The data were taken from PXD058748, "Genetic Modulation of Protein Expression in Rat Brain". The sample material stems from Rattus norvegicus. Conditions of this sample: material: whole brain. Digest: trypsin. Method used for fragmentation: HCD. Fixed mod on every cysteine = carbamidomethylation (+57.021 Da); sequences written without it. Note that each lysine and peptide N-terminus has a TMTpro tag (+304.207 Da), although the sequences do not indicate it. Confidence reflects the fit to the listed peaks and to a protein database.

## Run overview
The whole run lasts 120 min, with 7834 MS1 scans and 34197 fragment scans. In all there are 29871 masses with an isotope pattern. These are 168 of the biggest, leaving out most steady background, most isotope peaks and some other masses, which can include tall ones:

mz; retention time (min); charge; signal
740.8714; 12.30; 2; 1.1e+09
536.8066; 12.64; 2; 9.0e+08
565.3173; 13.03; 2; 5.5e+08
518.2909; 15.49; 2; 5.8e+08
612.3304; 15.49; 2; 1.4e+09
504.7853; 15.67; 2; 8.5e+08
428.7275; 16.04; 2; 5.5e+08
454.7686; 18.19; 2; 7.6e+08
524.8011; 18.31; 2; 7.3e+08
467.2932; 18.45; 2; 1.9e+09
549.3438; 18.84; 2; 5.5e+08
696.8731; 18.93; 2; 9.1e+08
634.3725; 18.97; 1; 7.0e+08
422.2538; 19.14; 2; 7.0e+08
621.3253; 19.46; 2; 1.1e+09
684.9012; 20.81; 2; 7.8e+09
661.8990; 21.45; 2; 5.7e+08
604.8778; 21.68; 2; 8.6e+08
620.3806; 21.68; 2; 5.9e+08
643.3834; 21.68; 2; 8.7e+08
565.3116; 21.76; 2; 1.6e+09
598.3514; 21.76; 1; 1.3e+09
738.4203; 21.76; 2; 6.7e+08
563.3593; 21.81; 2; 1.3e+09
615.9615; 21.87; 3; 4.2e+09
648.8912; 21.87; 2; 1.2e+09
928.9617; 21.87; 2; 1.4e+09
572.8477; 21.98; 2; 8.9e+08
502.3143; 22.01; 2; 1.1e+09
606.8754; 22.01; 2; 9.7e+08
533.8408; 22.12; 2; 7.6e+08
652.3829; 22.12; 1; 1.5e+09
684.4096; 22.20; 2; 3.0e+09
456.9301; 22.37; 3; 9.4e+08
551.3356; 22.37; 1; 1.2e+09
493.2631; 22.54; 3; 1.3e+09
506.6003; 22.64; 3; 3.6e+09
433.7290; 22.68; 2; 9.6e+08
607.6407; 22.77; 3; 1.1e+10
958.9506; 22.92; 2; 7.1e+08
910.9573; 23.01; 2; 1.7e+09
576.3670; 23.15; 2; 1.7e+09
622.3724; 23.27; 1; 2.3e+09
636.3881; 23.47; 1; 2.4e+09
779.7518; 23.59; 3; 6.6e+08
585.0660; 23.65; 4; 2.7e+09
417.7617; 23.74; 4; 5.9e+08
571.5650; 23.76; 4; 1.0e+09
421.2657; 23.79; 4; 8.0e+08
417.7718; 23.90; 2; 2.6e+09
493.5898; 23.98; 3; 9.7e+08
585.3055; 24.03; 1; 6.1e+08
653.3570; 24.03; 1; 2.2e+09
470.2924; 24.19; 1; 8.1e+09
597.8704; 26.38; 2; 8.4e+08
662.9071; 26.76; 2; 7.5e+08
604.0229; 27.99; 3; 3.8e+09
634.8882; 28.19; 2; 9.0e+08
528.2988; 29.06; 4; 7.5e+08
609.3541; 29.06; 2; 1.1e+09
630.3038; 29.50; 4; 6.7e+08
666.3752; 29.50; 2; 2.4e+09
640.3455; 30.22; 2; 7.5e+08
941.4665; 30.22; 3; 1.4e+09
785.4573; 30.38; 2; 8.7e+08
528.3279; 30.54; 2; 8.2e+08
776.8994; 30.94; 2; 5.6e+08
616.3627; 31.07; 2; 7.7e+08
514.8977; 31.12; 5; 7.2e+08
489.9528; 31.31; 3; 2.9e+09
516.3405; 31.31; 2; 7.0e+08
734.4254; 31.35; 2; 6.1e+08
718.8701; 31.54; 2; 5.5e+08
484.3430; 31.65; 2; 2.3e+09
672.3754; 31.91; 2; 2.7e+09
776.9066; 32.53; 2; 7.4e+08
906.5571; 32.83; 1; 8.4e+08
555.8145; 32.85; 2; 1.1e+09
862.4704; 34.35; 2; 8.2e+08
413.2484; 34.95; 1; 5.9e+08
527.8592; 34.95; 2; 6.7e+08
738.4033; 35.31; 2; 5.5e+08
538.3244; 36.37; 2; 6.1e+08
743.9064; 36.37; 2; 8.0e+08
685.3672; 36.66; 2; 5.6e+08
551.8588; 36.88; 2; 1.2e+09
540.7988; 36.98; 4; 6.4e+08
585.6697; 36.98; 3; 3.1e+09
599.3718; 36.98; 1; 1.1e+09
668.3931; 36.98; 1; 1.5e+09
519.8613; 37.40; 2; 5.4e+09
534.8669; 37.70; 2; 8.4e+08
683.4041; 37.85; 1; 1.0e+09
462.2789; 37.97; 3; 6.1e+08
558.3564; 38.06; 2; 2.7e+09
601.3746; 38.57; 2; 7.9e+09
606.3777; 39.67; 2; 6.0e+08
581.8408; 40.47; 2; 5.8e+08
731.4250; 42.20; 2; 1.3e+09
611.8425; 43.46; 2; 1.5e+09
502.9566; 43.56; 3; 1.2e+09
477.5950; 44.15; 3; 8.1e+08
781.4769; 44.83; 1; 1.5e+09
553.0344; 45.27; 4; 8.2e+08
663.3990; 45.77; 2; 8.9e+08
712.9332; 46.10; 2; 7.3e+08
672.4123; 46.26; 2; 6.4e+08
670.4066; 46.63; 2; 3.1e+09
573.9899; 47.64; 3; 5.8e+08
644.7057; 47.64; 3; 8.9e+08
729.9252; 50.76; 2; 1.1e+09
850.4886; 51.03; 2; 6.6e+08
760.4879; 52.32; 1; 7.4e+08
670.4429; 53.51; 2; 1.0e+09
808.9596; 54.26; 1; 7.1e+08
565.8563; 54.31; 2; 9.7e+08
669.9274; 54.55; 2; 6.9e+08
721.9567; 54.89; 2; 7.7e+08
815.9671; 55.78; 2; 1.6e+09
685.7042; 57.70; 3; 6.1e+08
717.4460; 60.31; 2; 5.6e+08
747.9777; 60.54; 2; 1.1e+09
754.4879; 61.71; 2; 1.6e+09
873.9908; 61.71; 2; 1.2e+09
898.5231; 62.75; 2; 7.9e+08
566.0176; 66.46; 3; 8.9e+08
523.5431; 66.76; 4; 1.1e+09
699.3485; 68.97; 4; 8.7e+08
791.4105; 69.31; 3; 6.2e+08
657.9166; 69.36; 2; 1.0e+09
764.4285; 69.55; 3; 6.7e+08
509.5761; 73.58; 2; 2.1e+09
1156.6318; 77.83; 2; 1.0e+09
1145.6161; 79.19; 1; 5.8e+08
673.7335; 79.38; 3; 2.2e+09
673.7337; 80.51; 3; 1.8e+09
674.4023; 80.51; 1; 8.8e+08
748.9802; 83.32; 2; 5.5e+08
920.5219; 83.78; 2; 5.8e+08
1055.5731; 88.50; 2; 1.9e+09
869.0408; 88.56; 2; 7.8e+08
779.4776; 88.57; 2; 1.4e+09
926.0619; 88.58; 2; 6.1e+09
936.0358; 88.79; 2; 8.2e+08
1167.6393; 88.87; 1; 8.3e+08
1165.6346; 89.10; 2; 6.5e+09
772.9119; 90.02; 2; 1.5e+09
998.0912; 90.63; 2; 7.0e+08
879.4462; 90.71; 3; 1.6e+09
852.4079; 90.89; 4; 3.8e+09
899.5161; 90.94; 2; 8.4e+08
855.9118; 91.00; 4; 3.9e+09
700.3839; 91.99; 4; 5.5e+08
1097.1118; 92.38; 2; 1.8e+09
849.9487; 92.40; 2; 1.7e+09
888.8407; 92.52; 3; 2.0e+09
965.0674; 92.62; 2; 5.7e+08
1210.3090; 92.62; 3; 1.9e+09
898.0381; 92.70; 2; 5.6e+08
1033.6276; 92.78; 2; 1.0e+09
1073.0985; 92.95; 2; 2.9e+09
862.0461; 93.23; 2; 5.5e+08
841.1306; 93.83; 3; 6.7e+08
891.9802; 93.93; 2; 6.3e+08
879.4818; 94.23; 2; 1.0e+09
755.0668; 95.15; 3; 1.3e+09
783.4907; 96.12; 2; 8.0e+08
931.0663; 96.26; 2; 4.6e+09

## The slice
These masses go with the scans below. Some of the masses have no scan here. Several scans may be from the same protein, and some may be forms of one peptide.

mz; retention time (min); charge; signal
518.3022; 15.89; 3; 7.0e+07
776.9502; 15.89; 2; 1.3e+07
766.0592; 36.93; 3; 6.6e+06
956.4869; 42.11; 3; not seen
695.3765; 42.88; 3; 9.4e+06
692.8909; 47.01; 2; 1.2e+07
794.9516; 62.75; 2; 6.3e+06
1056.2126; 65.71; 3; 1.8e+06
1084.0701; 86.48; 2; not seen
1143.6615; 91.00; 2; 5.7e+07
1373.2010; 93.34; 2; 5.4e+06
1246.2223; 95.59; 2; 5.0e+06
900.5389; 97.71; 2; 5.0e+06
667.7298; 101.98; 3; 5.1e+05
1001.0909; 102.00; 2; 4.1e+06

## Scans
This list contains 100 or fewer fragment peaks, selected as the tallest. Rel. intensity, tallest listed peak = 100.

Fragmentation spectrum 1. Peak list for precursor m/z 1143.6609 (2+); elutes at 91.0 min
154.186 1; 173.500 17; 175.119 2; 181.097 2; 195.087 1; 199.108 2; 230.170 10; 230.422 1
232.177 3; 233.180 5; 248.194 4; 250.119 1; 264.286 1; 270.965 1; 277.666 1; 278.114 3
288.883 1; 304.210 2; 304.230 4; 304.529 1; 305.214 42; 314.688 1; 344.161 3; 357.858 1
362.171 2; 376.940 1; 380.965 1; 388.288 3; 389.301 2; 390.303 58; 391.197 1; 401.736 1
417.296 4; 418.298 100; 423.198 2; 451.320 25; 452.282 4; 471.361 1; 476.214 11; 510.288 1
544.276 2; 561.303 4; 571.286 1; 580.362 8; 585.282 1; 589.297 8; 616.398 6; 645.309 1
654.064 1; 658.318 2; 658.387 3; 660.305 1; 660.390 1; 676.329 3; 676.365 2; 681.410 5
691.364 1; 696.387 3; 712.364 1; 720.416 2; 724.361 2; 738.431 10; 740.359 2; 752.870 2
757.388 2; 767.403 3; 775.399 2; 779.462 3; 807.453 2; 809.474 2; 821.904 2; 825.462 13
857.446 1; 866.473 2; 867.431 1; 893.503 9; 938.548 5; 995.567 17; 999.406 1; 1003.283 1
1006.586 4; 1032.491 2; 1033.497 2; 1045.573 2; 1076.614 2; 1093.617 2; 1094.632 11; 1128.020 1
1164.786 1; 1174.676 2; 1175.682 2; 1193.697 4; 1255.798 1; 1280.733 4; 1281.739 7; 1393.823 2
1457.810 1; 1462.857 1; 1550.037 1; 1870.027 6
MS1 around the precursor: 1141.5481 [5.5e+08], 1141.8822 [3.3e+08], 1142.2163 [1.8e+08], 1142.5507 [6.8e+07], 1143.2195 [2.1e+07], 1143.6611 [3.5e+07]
Identified fragments: 451.32 (y1 +K), 580.36 (y2 +E), 681.41 (y3 +T), 738.43 (y4 +G), 825.46 (y5 +S), 938.55 (y6 +L), 995.57 (y7 +G), 1094.63 (y8 +V), 1193.70 (y9 +V), 1280.73 (y10 +S), 1393.82 (y11 +I), 418.30 (b1 +I), 616.40 (b3 +PT), 779.46 (b4 +Y), 893.50 (b5 +N), 1006.59 (b6 +I), 1093.62 (b7 +S), 720.42 (y4-H2O), 807.45 (y5-H2O), 1174.68 (b8-H2O), 390.30 (a1), 181.10 (int PT-H2O), 199.11 (int PT), 250.12 (int YN-CO), 278.11 (int YN), 344.16 (int PTY-H2O), 362.17 (int PTY), 391.20 (int YNI), 476.21 (int PTYN), 589.30 (int PTYNI), 676.33 (int PTYNIS), 305.21 (tag ion), 1175.68 (b8-H2O+i)
Possible identities:
1. IPTYNISVVGLSGTEK - 99%

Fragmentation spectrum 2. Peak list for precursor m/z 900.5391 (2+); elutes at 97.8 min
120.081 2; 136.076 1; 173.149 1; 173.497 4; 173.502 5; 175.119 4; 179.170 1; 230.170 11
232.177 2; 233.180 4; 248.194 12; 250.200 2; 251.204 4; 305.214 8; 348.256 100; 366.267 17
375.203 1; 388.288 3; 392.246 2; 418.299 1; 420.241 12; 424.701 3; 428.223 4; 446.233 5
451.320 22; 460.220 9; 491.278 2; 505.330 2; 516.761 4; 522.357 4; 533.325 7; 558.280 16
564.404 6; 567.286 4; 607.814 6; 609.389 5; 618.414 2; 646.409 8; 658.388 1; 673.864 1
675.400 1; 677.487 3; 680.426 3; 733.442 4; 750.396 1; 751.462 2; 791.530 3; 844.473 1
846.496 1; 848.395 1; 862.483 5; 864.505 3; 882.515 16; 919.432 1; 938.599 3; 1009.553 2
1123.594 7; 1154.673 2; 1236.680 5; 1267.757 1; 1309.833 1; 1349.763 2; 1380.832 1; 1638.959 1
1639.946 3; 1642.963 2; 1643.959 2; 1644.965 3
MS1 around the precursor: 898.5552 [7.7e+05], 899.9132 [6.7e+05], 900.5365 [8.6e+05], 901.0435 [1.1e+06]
Identified fragments: 451.32 (y1 +K), 564.40 (y2 +L), 677.49 (y3 +L), 791.53 (y4 +N), 938.60 (y5 +F), 1154.67 (y7 +SE), 1267.76 (y8 +L), 1380.83 (y9 +L), 420.24 (b1 +D), 533.33 (b2 +L), 646.41 (b3 +L), 733.44 (b4 +S), 862.48 (b5 +E), 1009.55 (b6 +F), 1123.59 (b7 +N), 1236.68 (b8 +L), 1349.76 (b9 +L), 844.47 (b5-H2O), 392.25 (a1), 505.33 (a2), 618.41 (a3), 375.20 (int FNL), 120.08 (imm(F)), 305.21 (tag ion)
Possible identities:
1. DLLSEFNLLK - 99%

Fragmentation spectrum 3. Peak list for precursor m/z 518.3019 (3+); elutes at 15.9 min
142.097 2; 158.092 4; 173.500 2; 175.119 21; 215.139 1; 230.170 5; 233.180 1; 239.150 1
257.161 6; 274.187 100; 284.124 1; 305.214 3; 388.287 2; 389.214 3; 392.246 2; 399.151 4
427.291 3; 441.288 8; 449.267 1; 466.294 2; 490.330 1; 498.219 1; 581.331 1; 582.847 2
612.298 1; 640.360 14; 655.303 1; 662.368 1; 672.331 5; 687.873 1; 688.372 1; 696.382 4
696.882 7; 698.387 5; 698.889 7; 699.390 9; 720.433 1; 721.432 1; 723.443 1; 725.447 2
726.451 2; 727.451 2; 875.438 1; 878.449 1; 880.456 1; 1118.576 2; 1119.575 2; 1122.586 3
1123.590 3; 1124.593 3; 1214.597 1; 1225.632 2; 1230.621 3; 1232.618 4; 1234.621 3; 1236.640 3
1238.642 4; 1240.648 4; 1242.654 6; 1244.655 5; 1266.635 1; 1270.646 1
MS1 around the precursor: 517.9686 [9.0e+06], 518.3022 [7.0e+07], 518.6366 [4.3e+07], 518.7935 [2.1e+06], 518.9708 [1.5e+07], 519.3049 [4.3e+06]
Identified fragments: 175.12 (y1 +R), 274.19 (y2 +V), 389.21 (y3 +D), 672.33 (y6 +PGE), 581.33 (y8^2 +GK), 392.25 (b1 +S), 449.27 (b2 +G), 441.29 (b3^2 +K), 582.85 (b6^2 +PGE), 640.36 (b7^2 +D), 158.09 (y1-NH3), 257.16 (y2-NH3), 655.30 (y6-NH3), 284.12 (int PGE), 399.15 (int PGED), 490.33 (int GK), 498.22 (int PGEDV), 305.21 (tag ion)
Possible identities:
1. SGKPGEDVR - 98%

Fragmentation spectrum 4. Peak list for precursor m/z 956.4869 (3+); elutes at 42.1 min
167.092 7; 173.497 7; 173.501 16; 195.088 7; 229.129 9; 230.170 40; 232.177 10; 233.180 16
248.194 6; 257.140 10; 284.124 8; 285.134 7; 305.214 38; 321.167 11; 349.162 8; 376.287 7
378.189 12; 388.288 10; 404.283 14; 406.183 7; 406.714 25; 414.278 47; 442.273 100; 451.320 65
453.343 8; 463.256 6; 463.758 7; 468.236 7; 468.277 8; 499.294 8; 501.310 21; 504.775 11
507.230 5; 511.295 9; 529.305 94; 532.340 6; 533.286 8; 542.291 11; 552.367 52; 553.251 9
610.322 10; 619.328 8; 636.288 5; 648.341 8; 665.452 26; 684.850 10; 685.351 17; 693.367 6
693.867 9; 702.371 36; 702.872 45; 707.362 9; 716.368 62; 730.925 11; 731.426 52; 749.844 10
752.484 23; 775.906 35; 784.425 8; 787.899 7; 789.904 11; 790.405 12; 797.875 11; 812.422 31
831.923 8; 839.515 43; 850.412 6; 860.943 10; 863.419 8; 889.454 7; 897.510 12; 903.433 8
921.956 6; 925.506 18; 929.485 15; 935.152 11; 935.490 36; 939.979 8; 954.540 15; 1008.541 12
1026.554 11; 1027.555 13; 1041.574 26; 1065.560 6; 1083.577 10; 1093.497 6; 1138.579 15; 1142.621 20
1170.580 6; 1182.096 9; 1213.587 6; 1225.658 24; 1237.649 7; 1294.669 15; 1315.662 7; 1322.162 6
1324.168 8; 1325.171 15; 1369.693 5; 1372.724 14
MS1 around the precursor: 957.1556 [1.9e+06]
Identified fragments: 451.32 (y1 +K), 552.37 (y2 +T), 665.45 (y3 +L), 752.48 (y4 +S), 839.52 (y5 +S), 954.54 (y6 +D), 1041.57 (y7 +S), 1142.62 (y8 +T), 1213.59 (y21^2), 442.27 (b1 +H), 529.31 (b2 +S), 812.42 (b5 +PGE), 406.71 (b5^2), 925.51 (b6 +I), 463.26 (b6^2), 1026.55 (b7 +T), 1083.58 (b8 +G), 542.29 (b8^2), 1237.65 (b10 +PG), 619.33 (b10^2), 1294.67 (b11 +G), 716.37 (b12^2 +H), 789.90 (b13^2 +F), 863.42 (b14^2 +M(+15.99)), 1225.66 (y9-CH4SO), 1372.72 (y10-CH4SO), 511.30 (b2-H2O), 1008.54 (b7-H2O), 504.78 (b7-H2O^2), 1065.56 (b8-H2O), 533.29 (b8-H2O^2), 610.32 (b10-H2O^2), 707.36 (b12-H2O^2), 414.28 (a1), 501.31 (a2), 784.43 (a5), 897.51 (a6), 935.15 (parent-CH4SO^3), 167.09 (int GH-CO), 195.09 (int GH), 257.14 (int HF-CO), 284.12 (int PGE), 285.13 (int HF), 349.16 (int PGGH), 305.21 (tag ion), 790.41 (b13^2+i), 1027.56 (b7+i)
Possible identities:
1. HSPGEITGPGGHFM(+15.99)TSDSSLTK - 99%

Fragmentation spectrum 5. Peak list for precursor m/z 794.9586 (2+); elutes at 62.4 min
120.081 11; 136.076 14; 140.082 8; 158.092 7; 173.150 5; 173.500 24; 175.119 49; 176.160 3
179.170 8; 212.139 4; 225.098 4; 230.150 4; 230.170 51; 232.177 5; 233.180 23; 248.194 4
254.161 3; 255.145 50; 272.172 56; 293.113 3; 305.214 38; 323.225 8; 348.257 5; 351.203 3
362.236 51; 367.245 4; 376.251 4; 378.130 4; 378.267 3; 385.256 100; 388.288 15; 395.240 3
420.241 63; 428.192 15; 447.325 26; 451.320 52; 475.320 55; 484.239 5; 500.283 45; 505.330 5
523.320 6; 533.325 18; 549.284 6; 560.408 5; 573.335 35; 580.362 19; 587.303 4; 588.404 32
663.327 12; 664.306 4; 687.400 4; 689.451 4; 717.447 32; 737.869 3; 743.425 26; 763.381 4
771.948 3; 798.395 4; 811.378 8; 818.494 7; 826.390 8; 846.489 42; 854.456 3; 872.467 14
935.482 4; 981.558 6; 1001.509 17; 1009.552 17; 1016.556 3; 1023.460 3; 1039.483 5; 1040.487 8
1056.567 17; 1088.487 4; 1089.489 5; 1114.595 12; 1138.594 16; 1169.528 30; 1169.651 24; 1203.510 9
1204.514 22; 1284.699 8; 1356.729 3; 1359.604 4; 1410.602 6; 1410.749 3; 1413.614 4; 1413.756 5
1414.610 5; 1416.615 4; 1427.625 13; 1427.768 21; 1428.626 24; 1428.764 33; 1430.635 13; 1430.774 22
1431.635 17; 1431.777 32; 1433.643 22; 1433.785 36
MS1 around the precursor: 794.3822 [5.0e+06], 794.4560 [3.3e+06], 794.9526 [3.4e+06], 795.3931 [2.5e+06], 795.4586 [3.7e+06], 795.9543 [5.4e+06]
Identified fragments: 451.32 (y1 +K), 580.36 (y2 +E), 743.43 (y3 +Y), 872.47 (y4 +E), 1001.51 (y5 +E), 1114.60 (y6 +L), 362.24 (b1 +G), 475.32 (b2 +I), 588.40 (b3 +L), 717.45 (b4 +E), 846.49 (b5 +E), 1009.55 (b6 +Y), 1138.59 (b7 +E), 854.46 (y4-H2O), 549.28 (y6-NH3^2), 447.33 (a2), 560.41 (a3), 689.45 (a4), 818.49 (a5), 981.56 (a6), 136.08 (imm(Y)), 305.21 (tag ion)
Possible identities:
1. GILEEYEK - 99%

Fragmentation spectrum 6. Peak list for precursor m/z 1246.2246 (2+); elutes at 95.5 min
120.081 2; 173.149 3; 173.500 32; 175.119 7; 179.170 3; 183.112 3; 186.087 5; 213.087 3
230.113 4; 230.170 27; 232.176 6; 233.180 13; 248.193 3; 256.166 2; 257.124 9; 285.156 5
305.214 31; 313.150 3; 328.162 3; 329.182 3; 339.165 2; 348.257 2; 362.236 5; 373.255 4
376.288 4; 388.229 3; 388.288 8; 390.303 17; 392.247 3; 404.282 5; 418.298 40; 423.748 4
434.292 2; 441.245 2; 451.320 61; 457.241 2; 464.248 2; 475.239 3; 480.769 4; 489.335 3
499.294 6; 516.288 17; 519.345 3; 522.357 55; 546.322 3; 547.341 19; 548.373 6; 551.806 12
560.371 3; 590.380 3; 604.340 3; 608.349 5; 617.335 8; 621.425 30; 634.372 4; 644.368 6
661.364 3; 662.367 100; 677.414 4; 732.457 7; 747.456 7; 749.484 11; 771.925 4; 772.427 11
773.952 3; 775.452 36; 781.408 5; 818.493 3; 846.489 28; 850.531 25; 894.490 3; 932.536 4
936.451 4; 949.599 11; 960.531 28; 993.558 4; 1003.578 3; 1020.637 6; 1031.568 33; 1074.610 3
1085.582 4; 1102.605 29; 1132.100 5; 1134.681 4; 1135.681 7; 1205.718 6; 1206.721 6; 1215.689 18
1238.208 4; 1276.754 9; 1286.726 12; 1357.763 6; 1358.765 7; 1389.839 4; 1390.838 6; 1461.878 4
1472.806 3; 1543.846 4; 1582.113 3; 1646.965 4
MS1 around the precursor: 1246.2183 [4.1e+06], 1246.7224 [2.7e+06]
Identified fragments: 451.32 (y1 +K), 522.36 (y2 +A), 621.43 (y3 +V), 749.48 (y4 +Q), 850.53 (y5 +T), 949.60 (y6 +V), 1020.64 (y7 +A), 1134.68 (y8 +N), 1205.72 (y9 +A), 1276.75 (y10 +A), 1389.84 (y11 +L), 418.30 (b1 +L), 547.34 (b2 +E), 662.37 (b3 +D), 775.45 (b4 +I), 846.49 (b5 +A), 960.53 (b6 +N), 1031.57 (b7 +A), 1102.61 (b8 +A), 1215.69 (b9 +L), 1286.73 (b10 +A), 1357.76 (b11 +A), 434.29 (y1-NH3), 732.46 (y4-NH3), 1085.58 (b8-NH3), 390.30 (a1), 519.35 (a2), 634.37 (a3), 747.46 (a4), 818.49 (a5), 932.54 (a6), 1003.58 (a7), 1074.61 (a8), 186.09 (int AN), 230.11 (int TQ), 256.17 (int AAL), 257.12 (int ANA), 285.16 (int NAV), 328.16 (int ANAA), 329.18 (int VTQ), 305.21 (tag ion), 1206.72 (y9+i), 1358.77 (b11+i), 1390.84 (y11+i)
Possible identities:
1. LEDIANAALAANAVTQVAK - 99%

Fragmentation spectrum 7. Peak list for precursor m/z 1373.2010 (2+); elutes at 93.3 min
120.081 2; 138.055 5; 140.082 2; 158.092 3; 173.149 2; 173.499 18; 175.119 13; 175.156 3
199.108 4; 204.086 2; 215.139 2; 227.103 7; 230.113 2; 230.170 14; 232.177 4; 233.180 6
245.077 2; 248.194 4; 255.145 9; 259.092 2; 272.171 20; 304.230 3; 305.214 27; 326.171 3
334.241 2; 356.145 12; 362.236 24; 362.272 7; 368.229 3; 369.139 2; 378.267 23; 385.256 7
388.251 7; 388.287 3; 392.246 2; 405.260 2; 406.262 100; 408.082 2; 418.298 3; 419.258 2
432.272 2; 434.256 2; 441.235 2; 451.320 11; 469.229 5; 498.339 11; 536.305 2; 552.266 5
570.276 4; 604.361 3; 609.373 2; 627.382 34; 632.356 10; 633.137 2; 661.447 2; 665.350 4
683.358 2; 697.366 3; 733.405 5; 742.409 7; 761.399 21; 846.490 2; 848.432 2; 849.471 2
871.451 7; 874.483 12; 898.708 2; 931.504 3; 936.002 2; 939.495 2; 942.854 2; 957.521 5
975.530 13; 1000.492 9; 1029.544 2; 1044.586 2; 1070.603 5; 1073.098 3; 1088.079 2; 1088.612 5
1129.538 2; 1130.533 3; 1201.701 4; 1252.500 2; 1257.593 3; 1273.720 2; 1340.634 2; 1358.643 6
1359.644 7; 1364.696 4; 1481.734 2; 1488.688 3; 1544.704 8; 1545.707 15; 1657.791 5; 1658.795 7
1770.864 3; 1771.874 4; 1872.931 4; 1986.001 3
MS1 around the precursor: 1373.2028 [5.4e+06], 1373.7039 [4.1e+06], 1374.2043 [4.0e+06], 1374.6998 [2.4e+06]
Identified fragments: 175.12 (y1 +R), 272.17 (y2 +P), 385.26 (y3 +L), 498.34 (y4 +I), 627.38 (y5 +E), 742.41 (y6 +D), 871.45 (y7 +E), 1000.49 (y8 +E), 1129.54 (y9 +E), 1257.59 (y10 +Q), 1358.64 (y11 +T), 1544.70 (y13 +GE), 1657.79 (y14 +L), 1770.86 (y15 +I), 406.26 (b1 +T), 632.36 (b3 +PE), 761.40 (b4 +E), 874.48 (b5 +L), 975.53 (b6 +T), 1088.61 (b7 +I), 1201.70 (b8 +L), 158.09 (y1-NH3), 255.15 (y2-NH3), 368.23 (y3-NH3), 609.37 (y5-H2O), 1340.63 (y11-H2O), 957.52 (b6-H2O), 1070.60 (b7-H2O), 1986.00 (b15-H2O), 378.27 (a1), 604.36 (a3), 733.41 (a4), 846.49 (a5), 1364.70 (parent-NH3^2), 199.11 (int PE-CO), 215.14 (int LT), 227.10 (int PE), 230.11 (int TQ), 245.08 (int ED), 259.09 (int EE), 356.15 (int PEE), 469.23 (int PEEL), 570.28 (int PEELT), 683.36 (int PEELTI), 305.21 (tag ion), 1130.53 (y9+i), 1359.64 (y11+i), 1545.71 (y13+i), 1658.80 (y14+i), 1771.87 (y15+i)
Possible identities:
1. TPEELTILGETQEEEDEILPR - 99%

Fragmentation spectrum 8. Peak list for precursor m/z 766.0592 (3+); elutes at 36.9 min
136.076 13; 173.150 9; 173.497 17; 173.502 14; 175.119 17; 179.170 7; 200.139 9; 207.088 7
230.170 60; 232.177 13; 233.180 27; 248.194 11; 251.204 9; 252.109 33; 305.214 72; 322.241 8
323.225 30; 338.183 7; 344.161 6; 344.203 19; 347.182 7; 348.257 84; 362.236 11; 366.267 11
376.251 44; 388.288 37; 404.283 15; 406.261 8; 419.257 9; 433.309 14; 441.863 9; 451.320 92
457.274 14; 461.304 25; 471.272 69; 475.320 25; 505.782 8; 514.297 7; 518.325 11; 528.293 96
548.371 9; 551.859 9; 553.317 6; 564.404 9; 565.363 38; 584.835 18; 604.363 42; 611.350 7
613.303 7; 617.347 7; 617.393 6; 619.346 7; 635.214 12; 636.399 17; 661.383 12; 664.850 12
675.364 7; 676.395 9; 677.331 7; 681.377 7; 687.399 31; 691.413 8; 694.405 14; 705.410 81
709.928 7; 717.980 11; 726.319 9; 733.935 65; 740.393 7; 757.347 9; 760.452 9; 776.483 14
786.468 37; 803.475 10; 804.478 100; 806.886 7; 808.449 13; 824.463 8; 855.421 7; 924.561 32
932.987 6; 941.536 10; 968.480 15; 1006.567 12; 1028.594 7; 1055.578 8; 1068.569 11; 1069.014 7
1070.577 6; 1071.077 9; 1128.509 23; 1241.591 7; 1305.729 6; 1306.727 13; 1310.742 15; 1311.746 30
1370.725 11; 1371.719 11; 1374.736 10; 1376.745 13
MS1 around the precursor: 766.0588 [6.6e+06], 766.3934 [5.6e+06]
Identified fragments: 451.32 (y1 +K), 565.36 (y2 +N), 694.41 (y3 +E), 808.45 (y4 +N), 968.48 (y5 +C), 1128.51 (y6 +C), 1241.59 (y7 +L), 376.25 (b1 +A), 475.32 (b2 +V), 604.36 (b3 +E), 705.41 (b4 +T), 804.48 (b5 +V), 941.54 (b6 +H), 471.27 (b6^2), 1055.58 (b7 +N), 528.29 (b7^2), 584.84 (b8^2 +L), 664.85 (b9^2 +C), 433.31 (y1-H2O), 676.40 (y3-H2O), 687.40 (b4-H2O), 786.47 (b5-H2O), 348.26 (a1), 776.48 (a5), 252.11 (int HN), 338.18 (int TVH), 305.21 (tag ion)
Possible identities:
1. AVETVHNLCCNENK - 99%

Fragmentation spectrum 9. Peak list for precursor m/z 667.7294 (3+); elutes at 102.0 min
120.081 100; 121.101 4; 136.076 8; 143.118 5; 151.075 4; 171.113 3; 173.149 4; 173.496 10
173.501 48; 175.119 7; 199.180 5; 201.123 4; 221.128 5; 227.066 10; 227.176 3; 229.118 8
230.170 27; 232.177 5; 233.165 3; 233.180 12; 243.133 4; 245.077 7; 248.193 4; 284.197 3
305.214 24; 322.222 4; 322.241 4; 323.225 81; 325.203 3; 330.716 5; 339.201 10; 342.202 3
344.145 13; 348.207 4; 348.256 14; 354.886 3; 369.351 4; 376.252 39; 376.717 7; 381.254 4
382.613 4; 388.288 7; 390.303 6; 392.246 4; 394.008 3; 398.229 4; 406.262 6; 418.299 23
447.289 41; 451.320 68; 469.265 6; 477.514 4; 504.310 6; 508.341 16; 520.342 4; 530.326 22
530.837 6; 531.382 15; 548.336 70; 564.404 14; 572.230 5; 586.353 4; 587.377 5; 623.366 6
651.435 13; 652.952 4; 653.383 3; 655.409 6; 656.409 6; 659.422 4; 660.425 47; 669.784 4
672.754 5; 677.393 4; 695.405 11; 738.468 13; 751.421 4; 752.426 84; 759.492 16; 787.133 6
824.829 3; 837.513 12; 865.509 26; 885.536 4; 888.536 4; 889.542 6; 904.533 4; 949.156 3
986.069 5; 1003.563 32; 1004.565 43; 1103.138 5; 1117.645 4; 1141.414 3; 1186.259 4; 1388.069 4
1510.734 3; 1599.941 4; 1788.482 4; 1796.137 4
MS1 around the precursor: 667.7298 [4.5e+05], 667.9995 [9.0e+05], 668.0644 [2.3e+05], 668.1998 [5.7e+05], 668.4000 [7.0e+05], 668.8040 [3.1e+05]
Identified fragments: 451.32 (y1 +K), 564.40 (y2 +L), 651.44 (y3 +S), 738.47 (y4 +S), 885.54 (y5 +F), 418.30 (b1 +I), 531.38 (b2 +L), 660.43 (b3 +E), 759.49 (b4 +V), 888.54 (b5 +E), 1003.56 (b6 +D), 390.30 (a1), 342.20 (int LEV), 344.15 (int VED), 120.08 (imm(F)), 305.21 (tag ion)
Possible identities:
1. ILEVEDLFSSLK - 99%

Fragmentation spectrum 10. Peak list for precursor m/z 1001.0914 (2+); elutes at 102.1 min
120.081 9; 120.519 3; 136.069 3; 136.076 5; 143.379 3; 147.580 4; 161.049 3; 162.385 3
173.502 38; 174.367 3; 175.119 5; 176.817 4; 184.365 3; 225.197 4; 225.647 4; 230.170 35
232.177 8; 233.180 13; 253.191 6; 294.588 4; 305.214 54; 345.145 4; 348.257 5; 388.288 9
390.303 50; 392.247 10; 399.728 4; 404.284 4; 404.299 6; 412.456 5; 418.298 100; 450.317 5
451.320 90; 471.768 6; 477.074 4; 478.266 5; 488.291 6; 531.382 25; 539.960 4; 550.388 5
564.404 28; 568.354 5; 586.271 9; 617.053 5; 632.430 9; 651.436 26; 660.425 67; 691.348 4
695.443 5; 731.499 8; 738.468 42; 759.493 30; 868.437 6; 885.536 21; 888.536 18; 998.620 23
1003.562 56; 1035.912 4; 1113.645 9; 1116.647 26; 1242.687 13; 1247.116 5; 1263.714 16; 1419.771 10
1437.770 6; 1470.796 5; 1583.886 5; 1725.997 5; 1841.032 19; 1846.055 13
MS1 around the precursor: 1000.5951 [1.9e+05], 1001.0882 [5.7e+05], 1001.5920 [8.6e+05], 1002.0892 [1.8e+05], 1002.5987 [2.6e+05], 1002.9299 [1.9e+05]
The same neutral mass as scan 9, at another charge and at about the same time. Shared peaks include scan 9's b4, b5, b6, y1, y2, y3, y4 and y5.
Identified fragments: 451.32 (y1 +K), 564.40 (y2 +L), 651.44 (y3 +S), 738.47 (y4 +S), 885.54 (y5 +F), 998.62 (y6 +L), 1113.65 (y7 +D), 1242.69 (y8 +E), 1470.80 (y10 +EV), 1583.89 (y11 +L), 418.30 (b1 +I), 531.38 (b2 +L), 660.43 (b3 +E), 759.49 (b4 +V), 888.54 (b5 +E), 1003.56 (b6 +D), 1116.65 (b7 +L), 1263.71 (b8 +F), 1437.77 (b10 +SS), 1419.77 (b10-H2O), 390.30 (a1), 632.43 (a3), 731.50 (a4), 120.08 (imm(F)), 305.21 (tag ion)
Possible identities:
1. ILEVEDLFSSLK - 99%

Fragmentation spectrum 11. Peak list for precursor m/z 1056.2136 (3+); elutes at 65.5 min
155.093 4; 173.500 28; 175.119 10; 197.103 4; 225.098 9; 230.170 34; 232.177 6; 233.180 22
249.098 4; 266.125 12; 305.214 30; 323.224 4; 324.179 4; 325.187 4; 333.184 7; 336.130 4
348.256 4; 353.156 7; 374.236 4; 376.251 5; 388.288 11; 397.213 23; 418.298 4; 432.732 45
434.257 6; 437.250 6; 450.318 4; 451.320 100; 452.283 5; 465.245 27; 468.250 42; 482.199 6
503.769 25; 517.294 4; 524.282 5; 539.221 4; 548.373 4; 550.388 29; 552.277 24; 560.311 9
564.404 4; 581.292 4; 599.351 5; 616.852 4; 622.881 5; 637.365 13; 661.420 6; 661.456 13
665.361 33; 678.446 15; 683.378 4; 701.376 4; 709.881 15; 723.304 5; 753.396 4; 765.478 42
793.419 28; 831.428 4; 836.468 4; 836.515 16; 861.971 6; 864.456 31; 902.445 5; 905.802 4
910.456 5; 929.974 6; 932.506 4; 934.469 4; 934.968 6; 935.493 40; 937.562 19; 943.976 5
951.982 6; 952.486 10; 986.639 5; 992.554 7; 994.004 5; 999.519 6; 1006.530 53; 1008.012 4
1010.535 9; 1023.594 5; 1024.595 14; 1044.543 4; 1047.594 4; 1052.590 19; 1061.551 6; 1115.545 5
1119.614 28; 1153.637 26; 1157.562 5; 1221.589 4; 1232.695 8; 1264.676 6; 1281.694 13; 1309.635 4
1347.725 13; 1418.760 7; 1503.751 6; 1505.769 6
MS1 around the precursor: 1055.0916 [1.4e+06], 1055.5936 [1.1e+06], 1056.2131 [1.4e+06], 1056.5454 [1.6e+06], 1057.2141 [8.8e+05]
Identified fragments: 451.32 (y1 +K), 550.39 (y2 +V), 678.45 (y3 +Q), 765.48 (y4 +S), 836.52 (y5 +A), 937.56 (y6 +T), 1052.59 (y7 +D), 1153.64 (y8 +T), 1281.69 (y9 +Q), 709.88 (y10^2 +H), 753.40 (y11^2 +S), 910.46 (y14^2 +ANE), 465.25 (b1 +C), 552.28 (b2 +S), 665.36 (b3 +L), 793.42 (b4 +Q), 864.46 (b5 +A), 935.49 (b6 +A), 1006.53 (b7 +A), 1119.61 (b8 +I), 1232.70 (b9 +L), 1347.73 (b10 +D), 1418.76 (b11 +A), 1115.55 (b18^2), 661.42 (y3-NH3), 374.24 (y4-H2O^2), 1264.68 (y9-NH3), 934.47 (b15-H2O^2), 934.97 (b15-NH3^2), 437.25 (a1), 524.28 (a2), 637.37 (a3), 197.10 (int SH-CO), 225.10 (int SH), 266.13 (int HQ), 353.16 (int SHQ), 482.20 (int ESHQ), 305.21 (tag ion)
Possible identities:
1. CSLQAAAILDANESHQTDTASQVK - 99%

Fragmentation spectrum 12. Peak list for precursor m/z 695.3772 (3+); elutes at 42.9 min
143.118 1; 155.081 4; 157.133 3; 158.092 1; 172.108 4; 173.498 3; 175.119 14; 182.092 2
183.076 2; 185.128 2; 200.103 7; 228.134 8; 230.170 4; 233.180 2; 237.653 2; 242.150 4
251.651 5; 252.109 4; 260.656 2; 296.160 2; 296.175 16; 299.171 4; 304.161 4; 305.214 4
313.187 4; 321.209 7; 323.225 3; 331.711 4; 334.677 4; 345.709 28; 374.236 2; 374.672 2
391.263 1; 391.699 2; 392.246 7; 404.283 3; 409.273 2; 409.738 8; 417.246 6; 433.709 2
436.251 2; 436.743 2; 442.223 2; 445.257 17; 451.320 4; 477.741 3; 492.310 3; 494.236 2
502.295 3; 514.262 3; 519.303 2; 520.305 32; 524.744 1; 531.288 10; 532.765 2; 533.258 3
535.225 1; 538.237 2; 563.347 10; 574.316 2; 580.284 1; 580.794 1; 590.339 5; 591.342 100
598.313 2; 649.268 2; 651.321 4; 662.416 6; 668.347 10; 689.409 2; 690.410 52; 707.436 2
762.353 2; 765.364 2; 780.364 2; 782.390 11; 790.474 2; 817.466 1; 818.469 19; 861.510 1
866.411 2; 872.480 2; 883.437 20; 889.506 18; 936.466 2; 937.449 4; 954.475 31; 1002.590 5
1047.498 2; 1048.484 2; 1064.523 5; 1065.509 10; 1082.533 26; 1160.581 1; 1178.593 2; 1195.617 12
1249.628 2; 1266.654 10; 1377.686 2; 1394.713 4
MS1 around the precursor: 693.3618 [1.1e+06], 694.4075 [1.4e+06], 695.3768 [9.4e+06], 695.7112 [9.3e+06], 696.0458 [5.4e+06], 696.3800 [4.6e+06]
Identified fragments: 175.12 (y1 +R), 304.16 (y2 +E), 417.25 (y3 +L), 531.29 (y4 +N), 668.35 (y5 +H), 334.68 (y5^2), 782.39 (y6 +N), 391.70 (y6^2), 883.44 (y7 +T), 442.22 (y7^2), 954.48 (y8 +A), 477.74 (y8^2), 1082.53 (y9 +Q), 1195.62 (y10 +L), 598.31 (y10^2), 1266.65 (y11 +A), 1394.71 (y12 +Q), 392.25 (b1 +S), 520.31 (b2 +Q), 591.34 (b3 +A), 690.41 (b4 +V), 818.47 (b5 +Q), 889.51 (b6 +A), 1002.59 (b7 +L), 158.09 (y1-NH3), 514.26 (y4-NH3), 651.32 (y5-NH3), 765.36 (y6-NH3), 866.41 (y7-NH3), 433.71 (y7-NH3^2), 936.47 (y8-H2O), 937.45 (y8-NH3), 1064.52 (y9-H2O), 1065.51 (y9-NH3), 532.77 (y9-H2O^2), 533.26 (y9-NH3^2), 1178.59 (y10-NH3), 1249.63 (y11-NH3), 1377.69 (y12-NH3), 502.30 (b2-H2O), 574.32 (b3-NH3), 872.48 (b6-NH3), 492.31 (a2), 563.35 (a3), 662.42 (a4), 790.47 (a5), 861.51 (a6), 157.13 (int AL-CO), 172.11 (int QA-CO), 185.13 (int AL), 200.10 (int QA), 228.13 (int VQ), 242.15 (int LQ), 252.11 (int NH), 299.17 (int QAV), 313.19 (int QAL), 494.24 (int HNLE), 305.21 (tag ion)
Possible identities:
1. SQAVQALQATNHNLER - 99%

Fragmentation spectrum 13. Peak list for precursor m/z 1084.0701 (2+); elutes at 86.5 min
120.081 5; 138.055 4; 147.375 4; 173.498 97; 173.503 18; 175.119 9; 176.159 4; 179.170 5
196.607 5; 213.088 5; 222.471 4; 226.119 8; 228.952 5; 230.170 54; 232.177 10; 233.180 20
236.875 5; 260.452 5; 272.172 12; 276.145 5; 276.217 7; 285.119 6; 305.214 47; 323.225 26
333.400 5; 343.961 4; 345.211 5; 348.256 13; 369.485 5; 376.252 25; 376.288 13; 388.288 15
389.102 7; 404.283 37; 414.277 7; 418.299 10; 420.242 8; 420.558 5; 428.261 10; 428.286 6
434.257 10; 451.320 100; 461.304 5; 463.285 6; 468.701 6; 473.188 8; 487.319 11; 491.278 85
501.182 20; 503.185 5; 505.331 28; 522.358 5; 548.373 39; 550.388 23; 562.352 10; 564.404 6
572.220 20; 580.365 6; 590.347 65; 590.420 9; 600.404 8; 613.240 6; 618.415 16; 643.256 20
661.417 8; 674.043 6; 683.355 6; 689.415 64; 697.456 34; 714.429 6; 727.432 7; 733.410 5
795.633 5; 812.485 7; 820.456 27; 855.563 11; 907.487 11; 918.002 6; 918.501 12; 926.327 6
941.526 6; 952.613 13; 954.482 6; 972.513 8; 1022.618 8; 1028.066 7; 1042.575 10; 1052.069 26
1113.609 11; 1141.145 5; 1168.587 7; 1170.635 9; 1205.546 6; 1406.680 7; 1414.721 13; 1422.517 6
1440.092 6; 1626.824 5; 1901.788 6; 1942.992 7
Identified fragments: 451.32 (y1 +K), 550.39 (y2 +V), 697.46 (y3 +F), 812.49 (y4 +D), 941.53 (y5 +E), 1042.58 (y6 +T), 1113.61 (y7 +A), 376.25 (b1 +A), 491.28 (b2 +D), 590.35 (b3 +V), 689.42 (b4 +V), 820.46 (b5 +M), 907.49 (b6 +S), 1414.72 (y10-CH4SO), 1406.68 (b11-CH4SO), 348.26 (a1), 463.29 (a2), 562.35 (a3), 661.42 (a4), 1052.07 (parent-CH4SO^2), 120.08 (imm(F)), 305.21 (tag ion)
Possible identities:
1. ADVVMSM(+15.99)ATEDFVK - 99%

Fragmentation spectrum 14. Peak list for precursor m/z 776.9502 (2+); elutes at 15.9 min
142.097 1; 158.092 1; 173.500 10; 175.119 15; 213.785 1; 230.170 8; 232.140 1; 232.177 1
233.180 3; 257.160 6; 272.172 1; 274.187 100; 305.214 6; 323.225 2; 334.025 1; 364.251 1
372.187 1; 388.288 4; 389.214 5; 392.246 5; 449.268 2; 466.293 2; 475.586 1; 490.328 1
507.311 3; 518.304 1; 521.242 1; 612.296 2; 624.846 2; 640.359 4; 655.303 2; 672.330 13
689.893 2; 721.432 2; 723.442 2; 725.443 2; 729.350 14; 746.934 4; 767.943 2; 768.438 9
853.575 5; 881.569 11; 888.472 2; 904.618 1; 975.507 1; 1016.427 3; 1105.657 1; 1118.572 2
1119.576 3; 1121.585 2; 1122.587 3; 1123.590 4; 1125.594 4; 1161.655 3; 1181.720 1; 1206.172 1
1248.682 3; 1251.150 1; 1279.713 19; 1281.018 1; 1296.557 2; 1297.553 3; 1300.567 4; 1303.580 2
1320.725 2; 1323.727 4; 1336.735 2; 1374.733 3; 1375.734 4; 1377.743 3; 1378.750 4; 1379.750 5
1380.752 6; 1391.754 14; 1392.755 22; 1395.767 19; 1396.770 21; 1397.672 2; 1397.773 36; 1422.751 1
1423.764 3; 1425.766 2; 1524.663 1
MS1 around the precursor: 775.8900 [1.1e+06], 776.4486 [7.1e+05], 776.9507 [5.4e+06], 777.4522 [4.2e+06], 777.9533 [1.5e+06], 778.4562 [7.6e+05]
The same neutral mass as scan 3, at another charge and at about the same time. Recurring here: that scan's b1, b2, b7^2, y1, y2, y3 and y6.
Identified fragments: 175.12 (y1 +R), 274.19 (y2 +V), 389.21 (y3 +D), 672.33 (y6 +PGE), 1161.66 (y8 +GK), 392.25 (b1 +S), 449.27 (b2 +G), 881.57 (b3 +K), 1279.71 (b7), 640.36 (b7^2), 689.89 (b8^2 +V), 158.09 (y1-NH3), 257.16 (y2-NH3), 372.19 (y3-NH3), 655.30 (y6-NH3), 364.25 (a1), 853.58 (a3), 767.94 (parent-H2O^2), 768.44 (parent-NH3^2), 490.33 (int GK), 305.21 (tag ion)
Possible identities:
1. SGKPGEDVR - 95%

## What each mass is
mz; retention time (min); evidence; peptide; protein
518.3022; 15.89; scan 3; SGKPGEDVR; Oxct1
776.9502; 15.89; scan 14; SGKPGEDVR; Oxct1
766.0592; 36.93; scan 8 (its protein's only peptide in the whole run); AVETVHNLCCNENK; Nelfcd (rests on one peptide)
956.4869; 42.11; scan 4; HSPGEITGPGGHFM(+15.99)TSDSSLTK; Map1a
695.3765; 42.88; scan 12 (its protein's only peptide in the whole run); SQAVQALQATNHNLER; Usp13 (rests on one peptide)
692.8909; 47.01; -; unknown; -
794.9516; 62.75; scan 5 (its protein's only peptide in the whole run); GILEEYEK; Rgs9 (rests on one peptide)
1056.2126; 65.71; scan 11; CSLQAAAILDANESHQTDTASQVK; Srp68
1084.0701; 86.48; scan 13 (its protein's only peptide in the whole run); ADVVMSM(+15.99)ATEDFVK; Hsdl2 (rests on one peptide)
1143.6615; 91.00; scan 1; IPTYNISVVGLSGTEK; Arhgap35
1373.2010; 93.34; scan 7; TPEELTILGETQEEEDEILPR; Clcn6
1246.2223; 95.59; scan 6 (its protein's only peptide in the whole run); LEDIANAALAANAVTQVAK; Scfd1 (rests on one peptide)
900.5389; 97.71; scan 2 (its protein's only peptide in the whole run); DLLSEFNLLK; Ret (rests on one peptide)
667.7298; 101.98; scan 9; ILEVEDLFSSLK; Pals1
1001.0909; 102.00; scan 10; ILEVEDLFSSLK; Pals1